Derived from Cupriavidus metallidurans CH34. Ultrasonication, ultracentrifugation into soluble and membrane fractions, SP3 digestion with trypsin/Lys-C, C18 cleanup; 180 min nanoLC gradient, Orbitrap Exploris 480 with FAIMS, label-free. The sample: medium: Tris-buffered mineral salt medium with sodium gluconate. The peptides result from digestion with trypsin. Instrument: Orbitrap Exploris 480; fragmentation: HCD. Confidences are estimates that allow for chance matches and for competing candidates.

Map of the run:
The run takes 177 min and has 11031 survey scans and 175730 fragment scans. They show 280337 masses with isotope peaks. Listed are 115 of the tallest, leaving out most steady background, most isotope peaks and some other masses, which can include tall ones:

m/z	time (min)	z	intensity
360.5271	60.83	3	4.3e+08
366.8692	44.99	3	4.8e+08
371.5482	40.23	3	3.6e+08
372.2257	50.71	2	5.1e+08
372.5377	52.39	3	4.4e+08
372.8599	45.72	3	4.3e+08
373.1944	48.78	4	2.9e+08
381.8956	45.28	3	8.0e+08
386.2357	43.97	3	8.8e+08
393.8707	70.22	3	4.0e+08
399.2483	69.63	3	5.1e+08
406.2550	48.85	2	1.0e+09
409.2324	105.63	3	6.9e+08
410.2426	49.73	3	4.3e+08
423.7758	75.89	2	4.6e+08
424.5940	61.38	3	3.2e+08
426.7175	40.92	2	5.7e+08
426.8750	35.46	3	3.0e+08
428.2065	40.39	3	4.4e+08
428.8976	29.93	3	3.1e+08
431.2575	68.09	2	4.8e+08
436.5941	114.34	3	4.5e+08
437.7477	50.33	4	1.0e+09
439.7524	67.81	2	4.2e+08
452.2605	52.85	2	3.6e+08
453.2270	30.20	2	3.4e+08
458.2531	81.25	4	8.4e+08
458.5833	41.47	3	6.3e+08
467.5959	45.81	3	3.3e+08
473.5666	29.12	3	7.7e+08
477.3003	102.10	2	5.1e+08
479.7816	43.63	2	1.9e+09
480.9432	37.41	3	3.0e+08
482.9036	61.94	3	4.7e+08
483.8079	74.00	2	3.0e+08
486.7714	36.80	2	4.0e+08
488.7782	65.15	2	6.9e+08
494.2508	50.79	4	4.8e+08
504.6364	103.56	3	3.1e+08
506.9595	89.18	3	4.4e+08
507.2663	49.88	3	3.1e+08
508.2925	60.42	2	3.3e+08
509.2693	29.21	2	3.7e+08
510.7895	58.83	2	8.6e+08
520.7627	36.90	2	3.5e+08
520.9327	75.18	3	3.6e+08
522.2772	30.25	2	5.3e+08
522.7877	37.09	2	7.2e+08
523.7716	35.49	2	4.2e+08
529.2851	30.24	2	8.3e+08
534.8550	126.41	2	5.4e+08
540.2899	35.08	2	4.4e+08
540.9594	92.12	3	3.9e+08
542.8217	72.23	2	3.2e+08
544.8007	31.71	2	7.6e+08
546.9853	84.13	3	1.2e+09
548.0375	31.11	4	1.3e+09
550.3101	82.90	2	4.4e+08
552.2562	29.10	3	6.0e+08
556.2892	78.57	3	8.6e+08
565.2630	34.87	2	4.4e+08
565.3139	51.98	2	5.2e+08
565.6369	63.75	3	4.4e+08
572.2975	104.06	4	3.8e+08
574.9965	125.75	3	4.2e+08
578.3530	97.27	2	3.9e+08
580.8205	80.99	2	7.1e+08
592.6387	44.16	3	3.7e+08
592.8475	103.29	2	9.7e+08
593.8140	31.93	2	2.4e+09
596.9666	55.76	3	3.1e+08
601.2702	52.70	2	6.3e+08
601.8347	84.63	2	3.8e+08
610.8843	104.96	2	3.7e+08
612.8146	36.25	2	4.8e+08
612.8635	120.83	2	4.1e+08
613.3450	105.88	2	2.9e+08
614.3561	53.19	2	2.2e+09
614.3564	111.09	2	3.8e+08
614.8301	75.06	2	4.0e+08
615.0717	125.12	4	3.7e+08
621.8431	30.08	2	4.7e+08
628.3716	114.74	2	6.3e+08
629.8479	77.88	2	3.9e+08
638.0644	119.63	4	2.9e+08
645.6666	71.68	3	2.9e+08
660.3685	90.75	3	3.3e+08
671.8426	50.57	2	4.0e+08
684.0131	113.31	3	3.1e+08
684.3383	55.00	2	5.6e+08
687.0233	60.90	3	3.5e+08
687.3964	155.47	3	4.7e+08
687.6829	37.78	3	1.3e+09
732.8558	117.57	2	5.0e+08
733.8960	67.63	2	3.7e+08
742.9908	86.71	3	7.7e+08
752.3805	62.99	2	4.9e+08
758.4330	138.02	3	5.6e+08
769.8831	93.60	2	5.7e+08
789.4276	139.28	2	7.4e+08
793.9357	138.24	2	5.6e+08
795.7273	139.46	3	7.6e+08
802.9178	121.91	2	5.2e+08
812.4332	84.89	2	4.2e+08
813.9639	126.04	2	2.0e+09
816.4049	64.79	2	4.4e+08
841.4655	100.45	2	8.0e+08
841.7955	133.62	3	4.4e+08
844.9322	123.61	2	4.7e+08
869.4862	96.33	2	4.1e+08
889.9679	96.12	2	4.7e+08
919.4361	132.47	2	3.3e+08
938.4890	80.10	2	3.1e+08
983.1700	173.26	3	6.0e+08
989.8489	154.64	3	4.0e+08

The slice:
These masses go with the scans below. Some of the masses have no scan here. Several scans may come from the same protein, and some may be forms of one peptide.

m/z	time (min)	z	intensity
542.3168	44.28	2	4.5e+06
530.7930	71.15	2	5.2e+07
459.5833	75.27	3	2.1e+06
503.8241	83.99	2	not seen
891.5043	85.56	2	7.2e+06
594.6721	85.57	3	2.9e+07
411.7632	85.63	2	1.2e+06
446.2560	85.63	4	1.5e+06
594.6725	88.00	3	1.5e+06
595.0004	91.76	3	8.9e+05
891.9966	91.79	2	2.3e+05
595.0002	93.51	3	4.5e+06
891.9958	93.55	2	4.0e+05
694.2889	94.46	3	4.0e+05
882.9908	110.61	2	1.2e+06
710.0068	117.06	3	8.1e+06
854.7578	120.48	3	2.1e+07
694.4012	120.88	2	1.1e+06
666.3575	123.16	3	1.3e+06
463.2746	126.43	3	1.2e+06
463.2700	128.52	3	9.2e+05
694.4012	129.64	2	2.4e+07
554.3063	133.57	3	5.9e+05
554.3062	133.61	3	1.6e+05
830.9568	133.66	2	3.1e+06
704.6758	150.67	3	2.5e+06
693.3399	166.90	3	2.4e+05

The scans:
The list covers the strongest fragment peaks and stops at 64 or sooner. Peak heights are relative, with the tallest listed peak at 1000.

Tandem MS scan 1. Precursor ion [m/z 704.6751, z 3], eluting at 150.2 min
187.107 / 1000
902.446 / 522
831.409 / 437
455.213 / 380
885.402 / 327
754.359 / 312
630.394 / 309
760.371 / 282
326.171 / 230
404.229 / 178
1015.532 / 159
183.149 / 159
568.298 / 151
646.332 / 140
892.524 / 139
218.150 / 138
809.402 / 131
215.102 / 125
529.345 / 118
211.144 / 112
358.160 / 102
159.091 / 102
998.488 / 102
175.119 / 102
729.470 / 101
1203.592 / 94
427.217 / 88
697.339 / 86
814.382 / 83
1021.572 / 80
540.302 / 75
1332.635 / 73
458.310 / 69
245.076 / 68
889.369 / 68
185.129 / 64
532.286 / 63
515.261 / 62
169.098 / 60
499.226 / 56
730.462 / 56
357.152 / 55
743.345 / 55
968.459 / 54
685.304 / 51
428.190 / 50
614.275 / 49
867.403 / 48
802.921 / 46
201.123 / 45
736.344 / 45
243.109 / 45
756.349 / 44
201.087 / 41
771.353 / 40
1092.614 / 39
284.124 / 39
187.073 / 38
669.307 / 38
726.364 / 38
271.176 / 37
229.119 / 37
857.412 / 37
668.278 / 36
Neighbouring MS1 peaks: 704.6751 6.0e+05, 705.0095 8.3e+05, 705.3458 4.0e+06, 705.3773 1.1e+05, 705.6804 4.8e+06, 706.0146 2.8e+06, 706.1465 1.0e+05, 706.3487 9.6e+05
Rank 1: LDDAGM[+15.9949]AAQMAEYVTAAVLR [0.75]; LDDAGMAAQM[+15.9949]AEYVTAAVLR [0.15]
Fragment matches (first sequence): y1 (175.119), a2 (201.123), b2 (229.119), y2-NH3 (271.176), y4 (458.310), y5 (529.345), y6 (630.394), y7 (729.470), b9 (889.369), y8 (892.524), y9 (1021.572), y10 (1092.614)
Probable co-eluting peptide: DVPLDEIEGMLAANNQWAK, charge 3, m/z 705.35; its peaks: b2 (215.102), y2 (218.150), y3 (404.229), y4 (532.286), y5 (646.332), b6 (669.307), y6 (760.371), y7 (831.409), y8 (902.446), b9 (968.459), y9 (1015.532), y11 (1203.592), y12 (1332.635)

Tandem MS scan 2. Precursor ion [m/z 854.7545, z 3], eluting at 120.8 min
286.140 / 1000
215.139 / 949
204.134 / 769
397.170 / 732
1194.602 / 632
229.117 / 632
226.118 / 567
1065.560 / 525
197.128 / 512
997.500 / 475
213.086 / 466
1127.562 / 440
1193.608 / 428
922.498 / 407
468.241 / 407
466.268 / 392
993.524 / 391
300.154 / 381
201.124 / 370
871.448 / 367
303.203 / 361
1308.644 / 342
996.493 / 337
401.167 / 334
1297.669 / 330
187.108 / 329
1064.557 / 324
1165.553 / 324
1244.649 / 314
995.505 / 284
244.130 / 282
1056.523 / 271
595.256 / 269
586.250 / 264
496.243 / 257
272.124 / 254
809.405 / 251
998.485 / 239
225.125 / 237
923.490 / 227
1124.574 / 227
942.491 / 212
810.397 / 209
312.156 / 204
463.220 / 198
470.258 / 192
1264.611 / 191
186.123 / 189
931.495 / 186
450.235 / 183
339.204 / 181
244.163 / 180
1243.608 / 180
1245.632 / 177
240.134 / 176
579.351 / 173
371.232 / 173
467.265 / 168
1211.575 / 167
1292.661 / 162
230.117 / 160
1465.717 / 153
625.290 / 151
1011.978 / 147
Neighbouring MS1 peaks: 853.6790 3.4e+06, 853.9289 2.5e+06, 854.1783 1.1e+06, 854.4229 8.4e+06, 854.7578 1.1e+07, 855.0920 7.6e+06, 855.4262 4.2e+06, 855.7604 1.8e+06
Rank 1: LDDAGMAAQMAEYVTAAVLRYFR [0.35]
Fragment matches: a2 (201.124), b2 (229.117), b4-H2O (397.170)

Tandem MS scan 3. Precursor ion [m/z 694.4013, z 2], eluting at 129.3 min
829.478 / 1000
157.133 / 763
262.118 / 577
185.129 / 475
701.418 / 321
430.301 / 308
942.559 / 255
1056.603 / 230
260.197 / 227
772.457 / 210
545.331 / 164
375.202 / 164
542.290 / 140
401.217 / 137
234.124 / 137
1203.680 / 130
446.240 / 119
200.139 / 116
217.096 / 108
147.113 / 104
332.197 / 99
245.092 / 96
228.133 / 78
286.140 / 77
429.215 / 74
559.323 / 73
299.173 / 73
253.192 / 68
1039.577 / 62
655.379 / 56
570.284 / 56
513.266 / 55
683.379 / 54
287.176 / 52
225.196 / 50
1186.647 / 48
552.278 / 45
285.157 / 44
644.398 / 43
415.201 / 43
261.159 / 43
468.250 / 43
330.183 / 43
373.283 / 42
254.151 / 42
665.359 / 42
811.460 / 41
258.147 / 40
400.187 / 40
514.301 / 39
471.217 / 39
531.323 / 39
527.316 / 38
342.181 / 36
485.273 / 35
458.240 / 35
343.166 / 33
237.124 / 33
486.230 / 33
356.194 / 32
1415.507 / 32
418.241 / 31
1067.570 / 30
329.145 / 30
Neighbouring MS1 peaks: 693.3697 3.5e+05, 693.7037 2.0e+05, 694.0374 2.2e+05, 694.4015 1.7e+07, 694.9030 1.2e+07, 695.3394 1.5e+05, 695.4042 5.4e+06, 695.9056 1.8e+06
Rank 1: AIFNLGAGVDGILK [0.99]
Fragment matches: y1 (147.113), a2 (157.133), b2 (185.129), internal NL-CO (200.139), internal NL (228.133), internal FN-CO (234.124), y2 (260.197), internal IF (261.159), internal FN (262.118), internal NLG (285.157), internal DGI (286.140), internal LGAG (299.173), internal GVDG (329.145), b3 (332.197), internal NLGA (356.194), y3 (373.283), internal IFN (375.202), b4-NH3 (429.215), y4 (430.301), b4 (446.240), y5-H2O (527.316), y5 (545.331), b5 (559.323), y6 (644.398), y7 (701.418), y8 (772.457), y9-H2O (811.460), y9 (829.478), y10 (942.559), y11-NH3 (1039.577), y11 (1056.603), y12-NH3 (1186.647), y12 (1203.680)

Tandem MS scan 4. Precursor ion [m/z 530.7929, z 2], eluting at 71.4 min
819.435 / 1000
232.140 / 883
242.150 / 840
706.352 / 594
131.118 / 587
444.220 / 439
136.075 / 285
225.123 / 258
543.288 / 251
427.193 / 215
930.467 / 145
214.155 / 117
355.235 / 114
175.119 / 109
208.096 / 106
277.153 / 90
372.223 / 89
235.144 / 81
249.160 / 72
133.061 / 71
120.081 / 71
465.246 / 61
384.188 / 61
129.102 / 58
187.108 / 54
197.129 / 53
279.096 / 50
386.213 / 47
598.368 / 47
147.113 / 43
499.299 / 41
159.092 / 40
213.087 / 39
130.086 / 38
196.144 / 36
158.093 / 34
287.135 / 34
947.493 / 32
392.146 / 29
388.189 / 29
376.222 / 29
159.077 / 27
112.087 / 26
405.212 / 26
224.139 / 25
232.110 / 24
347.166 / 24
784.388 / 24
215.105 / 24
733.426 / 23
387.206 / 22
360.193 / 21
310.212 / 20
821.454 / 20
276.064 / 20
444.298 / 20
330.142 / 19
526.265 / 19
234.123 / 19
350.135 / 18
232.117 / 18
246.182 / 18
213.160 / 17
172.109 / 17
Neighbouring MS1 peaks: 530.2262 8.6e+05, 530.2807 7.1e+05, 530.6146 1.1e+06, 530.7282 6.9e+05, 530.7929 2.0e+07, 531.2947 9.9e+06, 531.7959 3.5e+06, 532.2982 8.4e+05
Rank 1: LQLYVPDGR [0.99]
Fragment matches: imm R-NH3 (112.087), imm Y (136.075), y1-NH3 (158.093), y1 (175.119), internal VP (197.129), internal PD (213.087), a2 (214.155), b2-H2O (224.139), b2-NH3 (225.123), y2 (232.140), b2 (242.150), internal LY-CO (249.160), internal LY (277.153), y3-NH3 (330.142), y3 (347.166), b3 (355.235), internal YVP (360.193), internal LYV (376.222), internal QLY (405.212), y4-NH3 (427.193), y4 (444.220), y8-H2O++ (465.246), y5-NH3 (526.265), y5 (543.288), y6 (706.352), y7 (819.435), y8-NH3 (930.467), y8 (947.493)

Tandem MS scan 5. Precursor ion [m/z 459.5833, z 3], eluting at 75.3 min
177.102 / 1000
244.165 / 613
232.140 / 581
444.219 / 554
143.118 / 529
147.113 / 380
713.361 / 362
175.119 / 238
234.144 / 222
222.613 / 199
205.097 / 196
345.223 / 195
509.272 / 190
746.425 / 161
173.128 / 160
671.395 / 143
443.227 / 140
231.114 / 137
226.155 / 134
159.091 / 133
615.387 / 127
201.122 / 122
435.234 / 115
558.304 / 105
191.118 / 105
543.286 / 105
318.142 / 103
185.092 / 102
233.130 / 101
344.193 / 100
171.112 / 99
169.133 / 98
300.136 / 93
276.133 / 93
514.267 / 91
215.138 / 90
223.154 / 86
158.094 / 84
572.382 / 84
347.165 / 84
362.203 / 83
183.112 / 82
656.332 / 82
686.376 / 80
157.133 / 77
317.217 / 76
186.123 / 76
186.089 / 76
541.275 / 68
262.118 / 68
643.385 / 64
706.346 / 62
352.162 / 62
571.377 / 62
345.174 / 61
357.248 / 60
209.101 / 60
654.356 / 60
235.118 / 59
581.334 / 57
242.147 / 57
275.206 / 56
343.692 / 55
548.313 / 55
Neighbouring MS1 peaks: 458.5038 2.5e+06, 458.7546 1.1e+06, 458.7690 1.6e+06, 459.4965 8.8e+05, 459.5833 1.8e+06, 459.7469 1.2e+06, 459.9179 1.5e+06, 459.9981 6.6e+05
Relative to scan 4, the neutral mass is about 316.16 Da heavier. The peaks in common include scan 4's y1, y2, y3, y4, y5 and y6. Moved by the same mass: that scan's b2 to 558.304 (b4 here), b3 to 671.395 (b5 here).
Rank 1: MK[+57.0215]LQLYVPDGR [0.50]; [+57.0215]-MKLQLYVPDGR [0.20]
Fragment matches (first sequence): y1-NH3 (158.094), y1 (175.119), y4++ (222.613), y2 (232.140), b2-NH3 (300.136), y3 (347.165), y4 (444.219), b4-NH3 (541.275), y5 (543.286), b4 (558.304), b5-NH3 (654.356), b5 (671.395), y6 (706.346)

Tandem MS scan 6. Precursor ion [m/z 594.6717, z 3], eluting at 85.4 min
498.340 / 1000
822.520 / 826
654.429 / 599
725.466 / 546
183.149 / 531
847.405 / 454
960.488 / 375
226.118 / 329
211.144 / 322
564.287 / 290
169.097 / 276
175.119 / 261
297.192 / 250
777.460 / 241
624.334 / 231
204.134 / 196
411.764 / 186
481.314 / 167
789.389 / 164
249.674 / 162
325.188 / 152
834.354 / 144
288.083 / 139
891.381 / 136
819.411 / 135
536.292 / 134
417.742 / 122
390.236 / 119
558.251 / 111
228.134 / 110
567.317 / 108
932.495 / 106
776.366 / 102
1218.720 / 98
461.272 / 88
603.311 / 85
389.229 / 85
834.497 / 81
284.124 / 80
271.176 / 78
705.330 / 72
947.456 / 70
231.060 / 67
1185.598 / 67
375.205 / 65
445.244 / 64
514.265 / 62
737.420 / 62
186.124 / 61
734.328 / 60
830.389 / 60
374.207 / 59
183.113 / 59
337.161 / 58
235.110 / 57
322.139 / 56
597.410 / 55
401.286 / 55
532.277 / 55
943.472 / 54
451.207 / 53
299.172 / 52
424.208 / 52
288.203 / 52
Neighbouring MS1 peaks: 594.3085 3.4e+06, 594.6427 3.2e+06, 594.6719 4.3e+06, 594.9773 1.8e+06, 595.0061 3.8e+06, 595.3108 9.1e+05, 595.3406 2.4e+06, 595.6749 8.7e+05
Rank 1: LNAQHPDALPAGVPIIR [0.99]
Fragment matches: internal PA (169.097), y1 (175.119), internal LP-CO (183.149), internal LP (211.144), internal PAG (226.118), b2 (228.134), y4++ (249.674), a3 (271.176), internal PDA (284.124), y2 (288.203), b3 (299.172), internal PAGV (325.188), internal AQH (337.161), y3 (401.286), y8++ (411.764), b8++ (424.208), internal NAQH (451.207), y4-NH3 (481.314), y4 (498.340), a5 (536.292), b5 (564.287), y5 (597.410), y6 (654.429), y7 (725.466), b7 (776.366), a8 (819.411), y8 (822.520), b8 (847.405), a9 (932.495), b9-NH3 (943.472), b9 (960.488), b12 (1185.598), y12 (1218.720)

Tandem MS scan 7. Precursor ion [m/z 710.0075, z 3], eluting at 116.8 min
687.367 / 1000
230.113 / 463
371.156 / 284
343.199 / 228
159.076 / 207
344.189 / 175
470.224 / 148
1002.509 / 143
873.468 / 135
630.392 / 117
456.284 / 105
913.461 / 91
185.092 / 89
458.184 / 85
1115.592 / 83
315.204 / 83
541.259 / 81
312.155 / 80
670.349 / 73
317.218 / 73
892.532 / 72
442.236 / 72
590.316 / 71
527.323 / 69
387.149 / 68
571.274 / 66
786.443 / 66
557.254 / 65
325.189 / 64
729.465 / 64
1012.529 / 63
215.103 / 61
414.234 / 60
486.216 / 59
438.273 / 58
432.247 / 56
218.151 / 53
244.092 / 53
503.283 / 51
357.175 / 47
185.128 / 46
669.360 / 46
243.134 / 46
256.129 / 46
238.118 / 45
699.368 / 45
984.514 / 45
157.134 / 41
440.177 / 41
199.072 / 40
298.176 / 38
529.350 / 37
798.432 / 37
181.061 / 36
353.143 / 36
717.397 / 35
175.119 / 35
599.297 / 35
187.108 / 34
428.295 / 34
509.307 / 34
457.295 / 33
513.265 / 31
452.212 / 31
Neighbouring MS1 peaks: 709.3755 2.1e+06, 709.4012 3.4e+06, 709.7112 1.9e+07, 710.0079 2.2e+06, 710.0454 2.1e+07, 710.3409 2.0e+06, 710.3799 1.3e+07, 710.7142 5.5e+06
Rank 1: LDDAGM[+15.9949]AAQM[+15.9949]AEYVTAAVLR [0.90]
Fragment matches: y1 (175.119), y5 (529.350), y6 (630.392), y7 (729.465), y8 (892.532)
Probable co-eluting peptide: SAALLAGDVDVIESVPSADVAK, charge 3, m/z 709.71; its peaks: b2 (159.076), y2 (218.151), b3 (230.113), y3 (317.218), b4 (343.199), y4 (432.247), b5 (456.284), y5 (503.283), b6 (527.323), y6 (590.316), y7 (687.367), b8 (699.368), y8 (786.443), y9 (873.468), y10 (1002.509)

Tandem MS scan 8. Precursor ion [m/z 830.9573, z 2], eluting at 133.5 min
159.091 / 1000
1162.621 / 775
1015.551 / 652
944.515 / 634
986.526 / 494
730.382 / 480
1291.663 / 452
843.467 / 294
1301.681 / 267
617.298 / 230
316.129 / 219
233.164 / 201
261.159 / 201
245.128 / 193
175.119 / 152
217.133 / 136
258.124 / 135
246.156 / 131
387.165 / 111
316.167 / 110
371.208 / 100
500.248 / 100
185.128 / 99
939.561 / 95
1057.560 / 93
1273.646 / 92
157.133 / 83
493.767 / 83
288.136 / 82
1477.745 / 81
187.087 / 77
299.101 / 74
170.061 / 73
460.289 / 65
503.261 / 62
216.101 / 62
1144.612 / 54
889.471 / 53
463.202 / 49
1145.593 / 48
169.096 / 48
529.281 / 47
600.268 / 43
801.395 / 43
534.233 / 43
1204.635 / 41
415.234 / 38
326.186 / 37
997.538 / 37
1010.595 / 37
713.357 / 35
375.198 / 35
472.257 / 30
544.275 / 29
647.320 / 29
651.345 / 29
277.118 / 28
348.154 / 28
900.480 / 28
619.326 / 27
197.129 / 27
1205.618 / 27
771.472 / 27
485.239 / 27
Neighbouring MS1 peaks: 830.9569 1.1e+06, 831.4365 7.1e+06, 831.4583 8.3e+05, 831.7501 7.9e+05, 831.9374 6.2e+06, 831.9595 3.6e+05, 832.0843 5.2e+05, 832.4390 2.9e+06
Rank 1: FIVPFAPGGVTDLTAR [0.99]
Fragment matches: y1 (175.119), a2 (233.164), y2 (246.156), b2 (261.159), internal PFA (316.167), internal VPFA (415.234), y4 (460.289), y10++ (493.767), y11++ (529.281), y13++ (651.345), y9 (889.471), y10 (986.526), y11 (1057.560), y12 (1204.635), y13 (1301.681)
Probable co-eluting peptide: LAWEFATILNQEAR, charge 2, m/z 831.44; its peaks: b2 (185.128), b3 (371.208), y3 (375.198), b4 (500.248), y4 (503.261), y5 (617.298), b5 (647.320), y6 (730.382), y7 (843.467), y8 (944.515), y9 (1015.551), y10 (1162.621), y11 (1291.663), y12 (1477.745)

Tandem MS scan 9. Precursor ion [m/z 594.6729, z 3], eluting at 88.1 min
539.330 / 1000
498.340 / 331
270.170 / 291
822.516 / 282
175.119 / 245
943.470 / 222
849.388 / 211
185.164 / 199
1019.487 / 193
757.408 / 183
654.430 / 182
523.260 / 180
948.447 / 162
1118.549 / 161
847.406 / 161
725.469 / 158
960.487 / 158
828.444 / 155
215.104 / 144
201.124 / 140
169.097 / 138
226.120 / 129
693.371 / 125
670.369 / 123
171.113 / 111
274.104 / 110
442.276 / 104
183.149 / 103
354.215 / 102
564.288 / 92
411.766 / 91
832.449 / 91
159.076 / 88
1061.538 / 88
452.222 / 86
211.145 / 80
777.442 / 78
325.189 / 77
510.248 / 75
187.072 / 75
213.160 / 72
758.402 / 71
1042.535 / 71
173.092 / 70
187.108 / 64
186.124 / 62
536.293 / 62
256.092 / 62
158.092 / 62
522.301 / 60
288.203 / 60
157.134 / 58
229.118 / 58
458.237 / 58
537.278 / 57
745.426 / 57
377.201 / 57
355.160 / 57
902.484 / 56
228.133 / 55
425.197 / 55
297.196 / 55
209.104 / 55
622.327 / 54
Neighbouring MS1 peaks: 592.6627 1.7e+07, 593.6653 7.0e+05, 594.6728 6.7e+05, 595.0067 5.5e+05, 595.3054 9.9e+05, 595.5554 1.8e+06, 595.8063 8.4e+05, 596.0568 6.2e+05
The same precursor as scan 6, but 3 min later. The peaks in common include that scan's b9, y1, y2, y4, y6, y7, y8 and y8++.
Rank 1: LNAQHPDALPAGVPIIR [0.99]
Fragment matches: y1-NH3 (158.092), y1 (175.119), internal PAG (226.120), b2 (228.133), y2 (288.203), internal PAGV (325.189), y8++ (411.766), y4 (498.340), a5 (536.293), b5 (564.288), y6 (654.430), y7 (725.469), y8 (822.516), b8 (847.406), b9-NH3 (943.470), b9 (960.487)

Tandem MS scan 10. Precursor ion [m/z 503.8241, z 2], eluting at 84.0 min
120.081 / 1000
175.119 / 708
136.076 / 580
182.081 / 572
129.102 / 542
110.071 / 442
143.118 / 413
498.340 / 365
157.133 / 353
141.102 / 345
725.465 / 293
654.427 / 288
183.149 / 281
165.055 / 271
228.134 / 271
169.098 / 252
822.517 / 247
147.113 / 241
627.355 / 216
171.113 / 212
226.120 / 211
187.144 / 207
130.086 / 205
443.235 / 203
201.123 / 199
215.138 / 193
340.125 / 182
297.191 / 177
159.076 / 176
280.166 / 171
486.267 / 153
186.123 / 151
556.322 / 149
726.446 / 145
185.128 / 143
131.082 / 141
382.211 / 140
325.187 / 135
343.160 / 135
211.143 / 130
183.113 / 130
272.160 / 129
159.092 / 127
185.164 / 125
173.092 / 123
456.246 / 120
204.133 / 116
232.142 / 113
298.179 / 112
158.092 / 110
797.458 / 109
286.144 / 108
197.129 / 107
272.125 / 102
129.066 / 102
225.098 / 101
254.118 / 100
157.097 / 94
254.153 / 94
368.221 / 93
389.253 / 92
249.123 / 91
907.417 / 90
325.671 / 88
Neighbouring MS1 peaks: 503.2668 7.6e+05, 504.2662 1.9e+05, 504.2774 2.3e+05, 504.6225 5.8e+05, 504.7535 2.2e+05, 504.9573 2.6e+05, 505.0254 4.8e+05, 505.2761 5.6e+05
Relative to scan 6, the neutral mass is about 775.36 Da lighter. The peaks in common include that scan's y1, y4, y6, y7 and y8. Shifted by that mass: scan 6's b9 to 185.128 (b2 here).
Rank 1: ALPAGVPIIR [0.99]
Fragment matches: a2 (157.133), y1-NH3 (158.092), y1 (175.119), b2 (185.128), y4 (498.340), y6 (654.427), y7 (725.465), y8 (822.517)

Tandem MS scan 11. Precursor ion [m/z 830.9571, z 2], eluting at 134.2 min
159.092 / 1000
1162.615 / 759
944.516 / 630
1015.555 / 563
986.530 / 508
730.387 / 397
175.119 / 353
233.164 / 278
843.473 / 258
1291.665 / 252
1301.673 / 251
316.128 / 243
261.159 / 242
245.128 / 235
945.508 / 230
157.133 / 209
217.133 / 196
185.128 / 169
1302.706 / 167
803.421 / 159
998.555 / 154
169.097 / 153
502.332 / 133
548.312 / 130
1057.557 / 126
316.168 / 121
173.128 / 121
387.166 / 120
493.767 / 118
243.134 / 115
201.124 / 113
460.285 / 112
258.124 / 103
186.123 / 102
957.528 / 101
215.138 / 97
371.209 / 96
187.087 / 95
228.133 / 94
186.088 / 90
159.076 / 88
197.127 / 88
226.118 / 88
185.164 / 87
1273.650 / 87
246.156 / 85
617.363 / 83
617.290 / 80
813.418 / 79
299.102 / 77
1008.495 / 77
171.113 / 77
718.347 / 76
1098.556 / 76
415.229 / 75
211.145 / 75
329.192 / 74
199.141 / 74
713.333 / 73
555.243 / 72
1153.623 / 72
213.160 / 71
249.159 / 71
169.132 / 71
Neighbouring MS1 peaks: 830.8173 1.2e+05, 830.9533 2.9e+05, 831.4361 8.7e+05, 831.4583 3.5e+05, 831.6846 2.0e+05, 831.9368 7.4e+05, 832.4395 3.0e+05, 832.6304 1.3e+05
The same precursor as scan 8. The peaks in common include scan 8's b2, y1, y2, y4, y10, y10++, y11 and y13.
Rank 1: FIVPFAPGGVTDLTAR [0.90]
Fragment matches: y1 (175.119), a2 (233.164), y2 (246.156), b2 (261.159), y3-H2O (329.192), y4 (460.285), y10++ (493.767), y10 (986.530), y11 (1057.557), y13 (1301.673)
Probable co-eluting peptide: LAWEFATILNQEAR, charge 2, m/z 831.44; its peaks: b2 (185.128), b3 (371.209), y6 (730.387), y7 (843.473), y8 (944.516), y9 (1015.555), y10 (1162.615), y11 (1291.665)

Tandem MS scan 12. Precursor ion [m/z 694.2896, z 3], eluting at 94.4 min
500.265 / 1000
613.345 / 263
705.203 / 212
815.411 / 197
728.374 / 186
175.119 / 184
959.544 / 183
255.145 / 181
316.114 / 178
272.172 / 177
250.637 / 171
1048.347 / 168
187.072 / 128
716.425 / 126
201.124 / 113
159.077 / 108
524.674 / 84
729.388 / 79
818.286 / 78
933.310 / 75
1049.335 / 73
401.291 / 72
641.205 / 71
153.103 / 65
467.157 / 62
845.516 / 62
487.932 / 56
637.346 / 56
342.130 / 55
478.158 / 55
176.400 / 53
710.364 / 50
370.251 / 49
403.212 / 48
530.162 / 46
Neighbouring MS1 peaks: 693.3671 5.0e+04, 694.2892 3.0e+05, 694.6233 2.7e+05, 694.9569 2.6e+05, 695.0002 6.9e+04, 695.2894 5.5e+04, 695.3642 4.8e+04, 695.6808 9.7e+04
Rank 1: no peptide assigned

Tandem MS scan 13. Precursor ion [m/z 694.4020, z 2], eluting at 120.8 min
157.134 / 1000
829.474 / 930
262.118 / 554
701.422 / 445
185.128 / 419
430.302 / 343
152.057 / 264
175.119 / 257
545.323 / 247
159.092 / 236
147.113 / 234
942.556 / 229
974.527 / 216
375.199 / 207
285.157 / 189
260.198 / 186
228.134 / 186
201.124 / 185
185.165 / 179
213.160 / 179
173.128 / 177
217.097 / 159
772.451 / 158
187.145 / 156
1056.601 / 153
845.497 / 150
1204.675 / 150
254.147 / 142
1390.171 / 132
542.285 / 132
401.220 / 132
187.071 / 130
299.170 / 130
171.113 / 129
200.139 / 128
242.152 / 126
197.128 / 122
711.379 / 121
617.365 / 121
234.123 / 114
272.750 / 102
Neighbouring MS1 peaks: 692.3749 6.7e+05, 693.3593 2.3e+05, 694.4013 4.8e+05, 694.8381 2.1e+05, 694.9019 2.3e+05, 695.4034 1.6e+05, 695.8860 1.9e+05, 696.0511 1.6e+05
The same precursor as scan 3, but 8 min earlier. Recurring here: that scan's y2, y4, y5, y7, y8, y9, y10 and y11.
Rank 1: AIFNLGAGVDGILK [0.99]
Fragment matches: y1 (147.113), a2 (157.134), internal LG (171.113), b2 (185.128), internal NL-CO (200.139), internal NL (228.134), internal FN-CO (234.123), y2 (260.198), internal FN (262.118), internal NLG (285.157), internal LGAG (299.170), internal IFN (375.199), y4 (430.302), y5 (545.323), y7 (701.422), y8 (772.451), y9 (829.474), y10 (942.556), y11 (1056.601)

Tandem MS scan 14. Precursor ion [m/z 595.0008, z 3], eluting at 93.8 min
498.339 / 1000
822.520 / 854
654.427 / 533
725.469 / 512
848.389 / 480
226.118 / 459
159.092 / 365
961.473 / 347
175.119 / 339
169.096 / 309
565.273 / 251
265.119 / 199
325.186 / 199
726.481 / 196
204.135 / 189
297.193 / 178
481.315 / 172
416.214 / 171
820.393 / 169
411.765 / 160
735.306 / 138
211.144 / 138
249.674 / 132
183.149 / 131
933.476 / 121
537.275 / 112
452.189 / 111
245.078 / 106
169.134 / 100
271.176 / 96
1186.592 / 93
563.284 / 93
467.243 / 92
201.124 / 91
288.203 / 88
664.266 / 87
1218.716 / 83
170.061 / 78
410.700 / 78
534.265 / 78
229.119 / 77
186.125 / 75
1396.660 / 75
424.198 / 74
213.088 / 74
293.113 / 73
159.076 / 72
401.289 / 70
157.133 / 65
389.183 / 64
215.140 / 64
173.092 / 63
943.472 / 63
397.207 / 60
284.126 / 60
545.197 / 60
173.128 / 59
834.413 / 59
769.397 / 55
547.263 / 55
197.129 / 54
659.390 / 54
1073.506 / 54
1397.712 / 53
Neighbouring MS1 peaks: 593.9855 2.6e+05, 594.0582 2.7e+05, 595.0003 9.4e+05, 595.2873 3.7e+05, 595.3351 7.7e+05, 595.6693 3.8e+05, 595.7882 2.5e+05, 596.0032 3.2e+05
Compared with scan 9, this peptide measures about 0.98 Da heavier. The peaks in common include scan 9's y1, y2, y4, y6, y7, y8 and y8++. Moved by the same mass: scan 9's b2 to 229.119, b5 to 565.273, b8 to 848.389, b9 to 961.473.
Rank 1: LN[+0.9840]AQHPDALPAGVPIIR [0.98]
Fragment matches: internal PA (169.096), internal VP-CO (169.134), y1 (175.119), internal LP-CO (183.149), internal VP (197.129), a2 (201.124), internal LP (211.144), internal PD (213.088), internal PAG (226.118), b2 (229.119), y4++ (249.674), y2-NH3 (271.176), internal PDA (284.126), y2 (288.203), internal PAGV (325.186), b7++ (389.183), internal PDAL (397.207), y3 (401.289), y8++ (411.765), internal N[+0.9840]AQH (452.189), y4-NH3 (481.315), y4 (498.339), a5 (537.275), b5-H2O (547.263), b5 (565.273), y6 (654.427), y7 (725.469), a8 (820.393), y8 (822.520), b8 (848.389), a9 (933.476), b9-H2O (943.472), b9 (961.473), b12 (1186.592), y12 (1218.716)

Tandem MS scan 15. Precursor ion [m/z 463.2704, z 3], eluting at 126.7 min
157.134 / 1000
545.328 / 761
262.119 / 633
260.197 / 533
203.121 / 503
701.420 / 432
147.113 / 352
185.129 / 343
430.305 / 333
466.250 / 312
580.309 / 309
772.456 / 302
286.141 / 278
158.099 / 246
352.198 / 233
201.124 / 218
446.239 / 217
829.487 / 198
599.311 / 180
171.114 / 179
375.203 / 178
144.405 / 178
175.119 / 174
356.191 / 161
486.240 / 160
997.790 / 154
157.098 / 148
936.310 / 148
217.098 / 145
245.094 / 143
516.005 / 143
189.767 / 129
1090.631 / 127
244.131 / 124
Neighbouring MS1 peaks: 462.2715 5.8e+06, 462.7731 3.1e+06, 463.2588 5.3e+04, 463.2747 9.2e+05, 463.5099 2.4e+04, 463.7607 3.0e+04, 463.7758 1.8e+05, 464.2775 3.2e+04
The same neutral mass as scan 13, at another charge, but 6 min later. Shared peaks include scan 13's b2, y1, y2, y4, y5, y7, y8 and y9.
Rank 1: AIFNLGAGVDGILK [0.99]
Fragment matches: y1 (147.113), internal GV (157.098), a2 (157.134), internal LG (171.114), b2 (185.129), y2 (260.197), internal FN (262.119), internal DGI (286.141), internal NLGA (356.191), internal IFN (375.203), y4 (430.305), b4 (446.239), y5 (545.328), b6-NH3 (599.311), y7 (701.420), y8 (772.456), y9 (829.487)

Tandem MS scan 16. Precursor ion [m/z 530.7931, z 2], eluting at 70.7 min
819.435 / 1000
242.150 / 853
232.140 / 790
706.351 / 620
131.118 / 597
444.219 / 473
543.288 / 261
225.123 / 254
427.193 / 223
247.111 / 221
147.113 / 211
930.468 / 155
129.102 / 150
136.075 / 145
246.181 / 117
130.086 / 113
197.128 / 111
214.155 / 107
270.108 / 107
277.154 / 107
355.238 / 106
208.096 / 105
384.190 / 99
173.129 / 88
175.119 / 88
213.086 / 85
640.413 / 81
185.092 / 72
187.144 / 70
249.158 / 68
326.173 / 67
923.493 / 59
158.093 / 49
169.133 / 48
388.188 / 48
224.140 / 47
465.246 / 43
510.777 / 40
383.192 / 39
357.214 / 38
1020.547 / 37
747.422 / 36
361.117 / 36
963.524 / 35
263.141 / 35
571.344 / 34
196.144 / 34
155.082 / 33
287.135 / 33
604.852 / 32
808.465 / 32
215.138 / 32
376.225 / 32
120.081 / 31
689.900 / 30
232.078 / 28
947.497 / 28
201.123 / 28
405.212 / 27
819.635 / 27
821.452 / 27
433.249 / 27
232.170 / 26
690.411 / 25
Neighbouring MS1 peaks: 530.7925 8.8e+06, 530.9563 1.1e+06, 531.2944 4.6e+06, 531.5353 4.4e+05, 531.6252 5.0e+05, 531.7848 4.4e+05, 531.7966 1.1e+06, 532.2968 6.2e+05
Same precursor as scan 4. The peaks in common include scan 4's b2, y1, y2, y4, y5, y6, y7 and y8.
Rank 1: LQLYVPDGR [0.99]
Fragment matches: imm Y (136.075), y1-NH3 (158.093), internal VP-CO (169.133), y1 (175.119), internal PD-CO (185.092), internal VP (197.128), internal PD (213.086), a2 (214.155), b2-H2O (224.140), b2-NH3 (225.123), y2 (232.140), b2 (242.150), internal LY-CO (249.158), y5-H2O++ (263.141), internal PDG (270.108), internal LY (277.154), internal LYV (376.225), internal QLY (405.212), y4-NH3 (427.193), y4 (444.219), y8-H2O++ (465.246), y5 (543.288), y6 (706.351), y7 (819.435), y8-NH3 (930.468), y8 (947.497)

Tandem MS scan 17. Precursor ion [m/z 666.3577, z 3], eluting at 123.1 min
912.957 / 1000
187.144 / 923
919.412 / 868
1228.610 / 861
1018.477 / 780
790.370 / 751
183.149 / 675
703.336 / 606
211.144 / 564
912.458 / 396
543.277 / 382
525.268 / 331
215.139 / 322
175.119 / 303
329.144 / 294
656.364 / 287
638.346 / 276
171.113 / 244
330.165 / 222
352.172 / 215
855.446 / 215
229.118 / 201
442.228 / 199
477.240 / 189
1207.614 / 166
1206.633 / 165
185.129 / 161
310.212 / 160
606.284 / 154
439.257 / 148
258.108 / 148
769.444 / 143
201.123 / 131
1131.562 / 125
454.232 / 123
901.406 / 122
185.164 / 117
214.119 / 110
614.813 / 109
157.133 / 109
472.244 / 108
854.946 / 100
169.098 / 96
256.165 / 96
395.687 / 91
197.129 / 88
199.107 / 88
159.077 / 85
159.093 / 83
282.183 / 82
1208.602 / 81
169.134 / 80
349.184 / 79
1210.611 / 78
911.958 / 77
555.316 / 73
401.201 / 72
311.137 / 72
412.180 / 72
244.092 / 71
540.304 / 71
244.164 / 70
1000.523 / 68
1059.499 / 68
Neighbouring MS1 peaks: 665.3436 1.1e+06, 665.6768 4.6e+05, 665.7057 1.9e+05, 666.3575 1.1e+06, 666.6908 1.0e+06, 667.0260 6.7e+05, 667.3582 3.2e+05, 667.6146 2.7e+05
Rank 1: TLDAAALIPIVESPEQSSR [0.99]
Fragment matches: internal AL-CO (157.133), y1 (175.119), internal IP-CO (183.149), internal AL (185.129), a2 (187.144), b2-H2O (197.129), internal LD-CO (201.123), internal IP (211.144), internal AAA (214.119), b2 (215.139), internal LD (229.118), internal AAL (256.165), internal EQ (258.108), internal PIV (310.212), internal DAAA (329.144), b3 (330.165), y3 (349.184), y6++ (352.172), y7++ (395.687), b4 (401.201), internal PIVE (439.257), b5-H2O (454.232), b5 (472.244), y4 (477.240), b6-H2O (525.268), b6 (543.277), y5 (606.284), y11++ (614.813), b7-H2O (638.346), b7 (656.364), y6 (703.336), b8 (769.444), y7 (790.370), y8-H2O (901.406), y8 (919.412), y9 (1018.477), y10 (1131.562), y11-H2O (1210.611), y11 (1228.610)

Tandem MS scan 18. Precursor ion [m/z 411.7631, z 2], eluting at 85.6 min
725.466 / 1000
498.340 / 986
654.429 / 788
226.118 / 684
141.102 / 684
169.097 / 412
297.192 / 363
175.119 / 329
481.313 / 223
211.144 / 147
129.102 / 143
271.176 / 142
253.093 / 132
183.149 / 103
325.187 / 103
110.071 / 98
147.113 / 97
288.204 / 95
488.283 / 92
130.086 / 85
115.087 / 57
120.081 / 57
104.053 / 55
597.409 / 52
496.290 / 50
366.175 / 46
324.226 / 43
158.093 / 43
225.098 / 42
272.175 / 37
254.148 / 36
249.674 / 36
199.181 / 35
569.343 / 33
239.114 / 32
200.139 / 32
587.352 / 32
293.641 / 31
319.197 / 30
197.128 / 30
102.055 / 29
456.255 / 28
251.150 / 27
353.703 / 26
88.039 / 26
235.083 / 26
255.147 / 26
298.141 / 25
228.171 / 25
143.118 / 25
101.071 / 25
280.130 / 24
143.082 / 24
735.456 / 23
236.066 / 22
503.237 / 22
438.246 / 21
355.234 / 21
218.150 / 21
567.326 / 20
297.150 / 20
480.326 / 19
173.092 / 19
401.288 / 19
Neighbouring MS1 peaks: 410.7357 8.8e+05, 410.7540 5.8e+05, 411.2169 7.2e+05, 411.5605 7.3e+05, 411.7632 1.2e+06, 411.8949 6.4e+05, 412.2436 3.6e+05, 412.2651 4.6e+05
Relative to scan 10, the neutral mass is about 184.12 Da lighter. Recurring here: scan 10's y1, y4, y6 and y7.
Rank 1: PAGVPIIR [0.99]
Fragment matches: a2 (141.102), y1-NH3 (158.093), b2 (169.097), y1 (175.119), internal PI-CO (183.149), internal VP (197.128), internal PI (211.144), b3 (226.118), y4++ (249.674), internal GVP (254.148), y2-NH3 (271.176), y2 (288.204), a4 (297.192), internal PII (324.226), b4 (325.187), y3 (401.288), y4-H2O (480.326), y4-NH3 (481.313), y4 (498.340), y5 (597.409), y6 (654.429), y7 (725.466)

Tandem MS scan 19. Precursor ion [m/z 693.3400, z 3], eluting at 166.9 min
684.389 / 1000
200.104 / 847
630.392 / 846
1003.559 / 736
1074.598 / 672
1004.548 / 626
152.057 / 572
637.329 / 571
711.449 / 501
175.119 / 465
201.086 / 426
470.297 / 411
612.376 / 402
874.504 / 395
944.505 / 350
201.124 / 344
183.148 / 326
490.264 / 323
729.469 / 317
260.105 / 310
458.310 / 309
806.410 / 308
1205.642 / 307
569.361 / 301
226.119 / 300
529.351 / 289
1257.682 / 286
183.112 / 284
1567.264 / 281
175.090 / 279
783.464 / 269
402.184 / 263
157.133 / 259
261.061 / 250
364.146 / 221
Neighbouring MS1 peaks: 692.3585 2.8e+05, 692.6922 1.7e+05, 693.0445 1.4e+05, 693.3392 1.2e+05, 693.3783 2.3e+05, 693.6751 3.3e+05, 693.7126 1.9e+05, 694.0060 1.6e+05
Rank 1: none found

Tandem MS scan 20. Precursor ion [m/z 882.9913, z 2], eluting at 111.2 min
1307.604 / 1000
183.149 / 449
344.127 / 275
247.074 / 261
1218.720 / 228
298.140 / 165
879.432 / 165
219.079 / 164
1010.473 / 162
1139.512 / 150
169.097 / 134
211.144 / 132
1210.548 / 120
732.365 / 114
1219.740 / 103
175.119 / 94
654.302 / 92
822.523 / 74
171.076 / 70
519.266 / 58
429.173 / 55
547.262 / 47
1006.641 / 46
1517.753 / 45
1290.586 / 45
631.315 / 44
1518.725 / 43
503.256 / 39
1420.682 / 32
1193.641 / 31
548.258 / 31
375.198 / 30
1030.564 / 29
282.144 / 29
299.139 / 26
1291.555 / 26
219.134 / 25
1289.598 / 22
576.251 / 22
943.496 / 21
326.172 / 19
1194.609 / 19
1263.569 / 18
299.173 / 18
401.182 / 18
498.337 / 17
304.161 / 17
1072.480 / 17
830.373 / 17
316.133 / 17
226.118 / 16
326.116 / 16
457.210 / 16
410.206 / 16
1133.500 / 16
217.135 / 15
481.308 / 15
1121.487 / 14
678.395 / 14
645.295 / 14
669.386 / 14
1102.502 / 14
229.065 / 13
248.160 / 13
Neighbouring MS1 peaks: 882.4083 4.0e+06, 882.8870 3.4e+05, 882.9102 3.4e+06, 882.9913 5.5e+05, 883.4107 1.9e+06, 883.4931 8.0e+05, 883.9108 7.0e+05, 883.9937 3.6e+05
Rank 1: LN[-17.0265]AQHPDALPAGVPIIR [0.25]; LNAQ[-17.0265]HPDALPAGVPIIR [0.10]
Fragment matches (first sequence): y1 (175.119), b3 (282.144), b4 (410.206), y4-NH3 (481.308), y4 (498.337), a5 (519.266), b5 (547.262), y13-H2O++ (669.386), y13++ (678.395), y8 (822.523), b8 (830.373), y10 (1006.641), y12 (1218.720)

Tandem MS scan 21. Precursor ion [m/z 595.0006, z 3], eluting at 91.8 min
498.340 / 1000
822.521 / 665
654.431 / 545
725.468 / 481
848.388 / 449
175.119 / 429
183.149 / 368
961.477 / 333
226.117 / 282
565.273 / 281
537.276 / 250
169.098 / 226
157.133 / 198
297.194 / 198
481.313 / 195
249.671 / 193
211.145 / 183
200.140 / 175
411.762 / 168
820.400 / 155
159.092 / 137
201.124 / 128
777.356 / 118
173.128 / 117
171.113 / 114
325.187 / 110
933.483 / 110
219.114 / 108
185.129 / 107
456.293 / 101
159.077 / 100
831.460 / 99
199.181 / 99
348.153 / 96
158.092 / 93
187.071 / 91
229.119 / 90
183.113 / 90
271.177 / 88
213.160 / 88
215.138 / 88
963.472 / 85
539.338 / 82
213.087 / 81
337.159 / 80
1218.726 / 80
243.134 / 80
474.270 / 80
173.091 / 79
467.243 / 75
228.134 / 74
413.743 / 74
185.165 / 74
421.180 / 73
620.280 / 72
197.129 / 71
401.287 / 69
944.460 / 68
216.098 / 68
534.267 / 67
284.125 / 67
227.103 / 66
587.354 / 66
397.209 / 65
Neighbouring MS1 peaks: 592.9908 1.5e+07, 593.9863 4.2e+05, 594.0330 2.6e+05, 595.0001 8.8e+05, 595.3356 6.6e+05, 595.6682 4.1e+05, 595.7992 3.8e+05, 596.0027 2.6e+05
The same precursor as scan 14, but 2 min earlier. Shared peaks include scan 14's y3, y4, y4++, y6, y7, y8, y8++ and y12.
Rank 1: LN[+0.9840]AQHPDALPAGVPIIR [0.90]; LNAQ[+0.9840]HPDALPAGVPIIR [0.05]
Fragment matches (first sequence): internal AL-CO (157.133), y1-NH3 (158.092), internal N[+0.9840]A-CO (159.077), internal PA (169.098), y1 (175.119), internal LP-CO (183.149), internal AL (185.129), internal N[+0.9840]A (187.071), internal VP (197.129), a2 (201.124), internal LP (211.145), internal PD (213.087), internal PAG (226.117), internal AGV (228.134), b2 (229.119), y4++ (249.671), y2-NH3 (271.177), internal PDA (284.125), internal PAGV (325.187), internal AQH (337.159), internal PDAL (397.209), y3 (401.287), y8++ (411.762), y4-NH3 (481.313), y4 (498.340), a5 (537.276), b5 (565.273), y6 (654.431), y7 (725.468), b7 (777.356), a8 (820.400), y8 (822.521), b8 (848.388), a9 (933.483), b9-NH3 (944.460), b9 (961.477), y12 (1218.726)

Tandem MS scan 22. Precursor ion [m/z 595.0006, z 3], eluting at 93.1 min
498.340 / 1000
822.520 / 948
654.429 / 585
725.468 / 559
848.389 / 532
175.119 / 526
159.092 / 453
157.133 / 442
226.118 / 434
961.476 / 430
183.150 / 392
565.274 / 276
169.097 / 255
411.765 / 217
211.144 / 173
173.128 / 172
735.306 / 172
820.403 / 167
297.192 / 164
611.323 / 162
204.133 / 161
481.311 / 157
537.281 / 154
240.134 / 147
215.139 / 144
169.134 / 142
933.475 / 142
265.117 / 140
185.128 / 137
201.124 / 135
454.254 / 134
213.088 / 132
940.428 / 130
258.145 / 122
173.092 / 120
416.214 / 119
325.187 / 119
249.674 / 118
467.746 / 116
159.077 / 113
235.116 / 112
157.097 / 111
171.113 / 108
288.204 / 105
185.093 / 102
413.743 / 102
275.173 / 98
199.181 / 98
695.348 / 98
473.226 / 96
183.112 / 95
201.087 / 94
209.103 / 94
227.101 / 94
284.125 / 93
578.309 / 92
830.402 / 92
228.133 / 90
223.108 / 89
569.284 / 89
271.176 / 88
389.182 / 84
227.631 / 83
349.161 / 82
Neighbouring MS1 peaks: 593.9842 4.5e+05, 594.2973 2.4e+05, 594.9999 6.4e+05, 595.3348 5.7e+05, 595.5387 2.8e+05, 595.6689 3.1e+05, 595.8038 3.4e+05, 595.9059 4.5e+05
The same precursor as scan 21. The peaks in common include scan 21's b9, y1, y4, y4++, y6, y7, y8 and y8++.
Rank 1: LN[+0.9840]AQHPDALPAGVPIIR [0.55]; LNAQ[+0.9840]HPDALPAGVPIIR [0.40]
Fragment matches (first sequence): internal GV (157.097), internal AL-CO (157.133), internal PA (169.097), y1 (175.119), internal LP-CO (183.150), internal PD-CO (185.093), internal AL (185.128), a2 (201.124), internal LP (211.144), internal PD (213.088), internal PAG (226.118), internal AGV (228.133), y4++ (249.674), y2-NH3 (271.176), internal PDA (284.125), y2 (288.204), internal PAGV (325.187), b7++ (389.182), y8++ (411.765), y4-NH3 (481.311), y4 (498.340), a5 (537.281), b5 (565.274), y6 (654.429), y7 (725.468), y8 (822.520), b8 (848.389), a9 (933.475), b9 (961.476)

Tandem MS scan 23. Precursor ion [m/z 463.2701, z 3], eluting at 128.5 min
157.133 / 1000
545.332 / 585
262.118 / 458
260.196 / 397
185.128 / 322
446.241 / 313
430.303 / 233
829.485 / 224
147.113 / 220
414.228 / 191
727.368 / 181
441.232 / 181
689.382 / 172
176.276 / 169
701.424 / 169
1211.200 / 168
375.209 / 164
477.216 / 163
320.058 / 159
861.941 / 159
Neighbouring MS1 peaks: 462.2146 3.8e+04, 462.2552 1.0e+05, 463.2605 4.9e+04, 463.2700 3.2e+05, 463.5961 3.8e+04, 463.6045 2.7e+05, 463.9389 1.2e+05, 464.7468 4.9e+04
Same neutral mass as scan 3, at another charge. Shared peaks include that scan's b2, b4, y1, y2, y4, y5, y7 and y9.
Rank 1: AIFNLGAGVDGILK [0.99]
Fragment matches: y1 (147.113), a2 (157.133), b2 (185.128), y2 (260.196), internal FN (262.118), y4 (430.303), b4 (446.241), y5 (545.332), y7 (701.424), b8-NH3 (727.368), y9 (829.485)

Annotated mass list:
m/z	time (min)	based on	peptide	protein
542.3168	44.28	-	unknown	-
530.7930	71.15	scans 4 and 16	LQLYVPDGR	ycdW
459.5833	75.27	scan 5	MK[+57.0215]LQLYVPDGR (uncertain)	ycdW, if the peptide is right
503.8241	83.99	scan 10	ALPAGVPIIR	ycdW
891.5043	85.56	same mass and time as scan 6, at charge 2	LNAQHPDALPAGVPIIR	ycdW
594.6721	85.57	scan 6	LNAQHPDALPAGVPIIR	ycdW
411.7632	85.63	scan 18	PAGVPIIR	ycdW
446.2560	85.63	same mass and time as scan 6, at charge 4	LNAQHPDALPAGVPIIR	ycdW
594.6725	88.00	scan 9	LNAQHPDALPAGVPIIR	ycdW
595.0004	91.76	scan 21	LN[+0.9840]AQHPDALPAGVPIIR (site uncertain)	ycdW
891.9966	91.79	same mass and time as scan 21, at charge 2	LN[+0.9840]AQHPDALPAGVPIIR (site uncertain)	ycdW
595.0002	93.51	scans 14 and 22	LN[+0.9840]AQHPDALPAGVPIIR	ycdW
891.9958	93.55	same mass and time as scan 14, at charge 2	LN[+0.9840]AQHPDALPAGVPIIR	ycdW
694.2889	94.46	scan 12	unknown	-
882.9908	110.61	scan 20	LN[-17.0265]AQHPDALPAGVPIIR (only a guess)	ycdW, if the peptide is right
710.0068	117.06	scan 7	LDDAGM[+15.9949]AAQM[+15.9949]AEYVTAAVLR	ycdW
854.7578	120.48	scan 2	LDDAGMAAQMAEYVTAAVLRYFR (only a guess)	ycdW, if the peptide is right
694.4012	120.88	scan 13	AIFNLGAGVDGILK	ycdW
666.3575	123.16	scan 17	TLDAAALIPIVESPEQSSR	bugT
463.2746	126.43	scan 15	AIFNLGAGVDGILK	ycdW
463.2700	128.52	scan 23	AIFNLGAGVDGILK	ycdW
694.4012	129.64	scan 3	AIFNLGAGVDGILK	ycdW
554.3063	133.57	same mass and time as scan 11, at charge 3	FIVPFAPGGVTDLTAR	bugT
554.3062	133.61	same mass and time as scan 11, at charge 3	FIVPFAPGGVTDLTAR	bugT
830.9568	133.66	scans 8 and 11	FIVPFAPGGVTDLTAR	bugT
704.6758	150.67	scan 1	LDDAGM[+15.9949]AAQMAEYVTAAVLR (site uncertain)	ycdW
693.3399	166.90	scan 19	unknown	-

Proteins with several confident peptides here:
- Scans 1, 3, 4, 6, 7, 9, 10, 13, 14, 15, 16, 18, 21, 22 and 23: 6 peptides of 2-ketoacid reductase (ycdW, Q1LS72). These scans cover residues 3-11 and 60-110 of its 313 residues. Scans 2, 5 and 20 may belong here too.
- Scans 8, 11 and 17: 2 peptides of Extra-cytoplasmic solute receptor (bugT, Q1LGR7). These scans cover residues 35-50 and 287-305 of its 326 residues.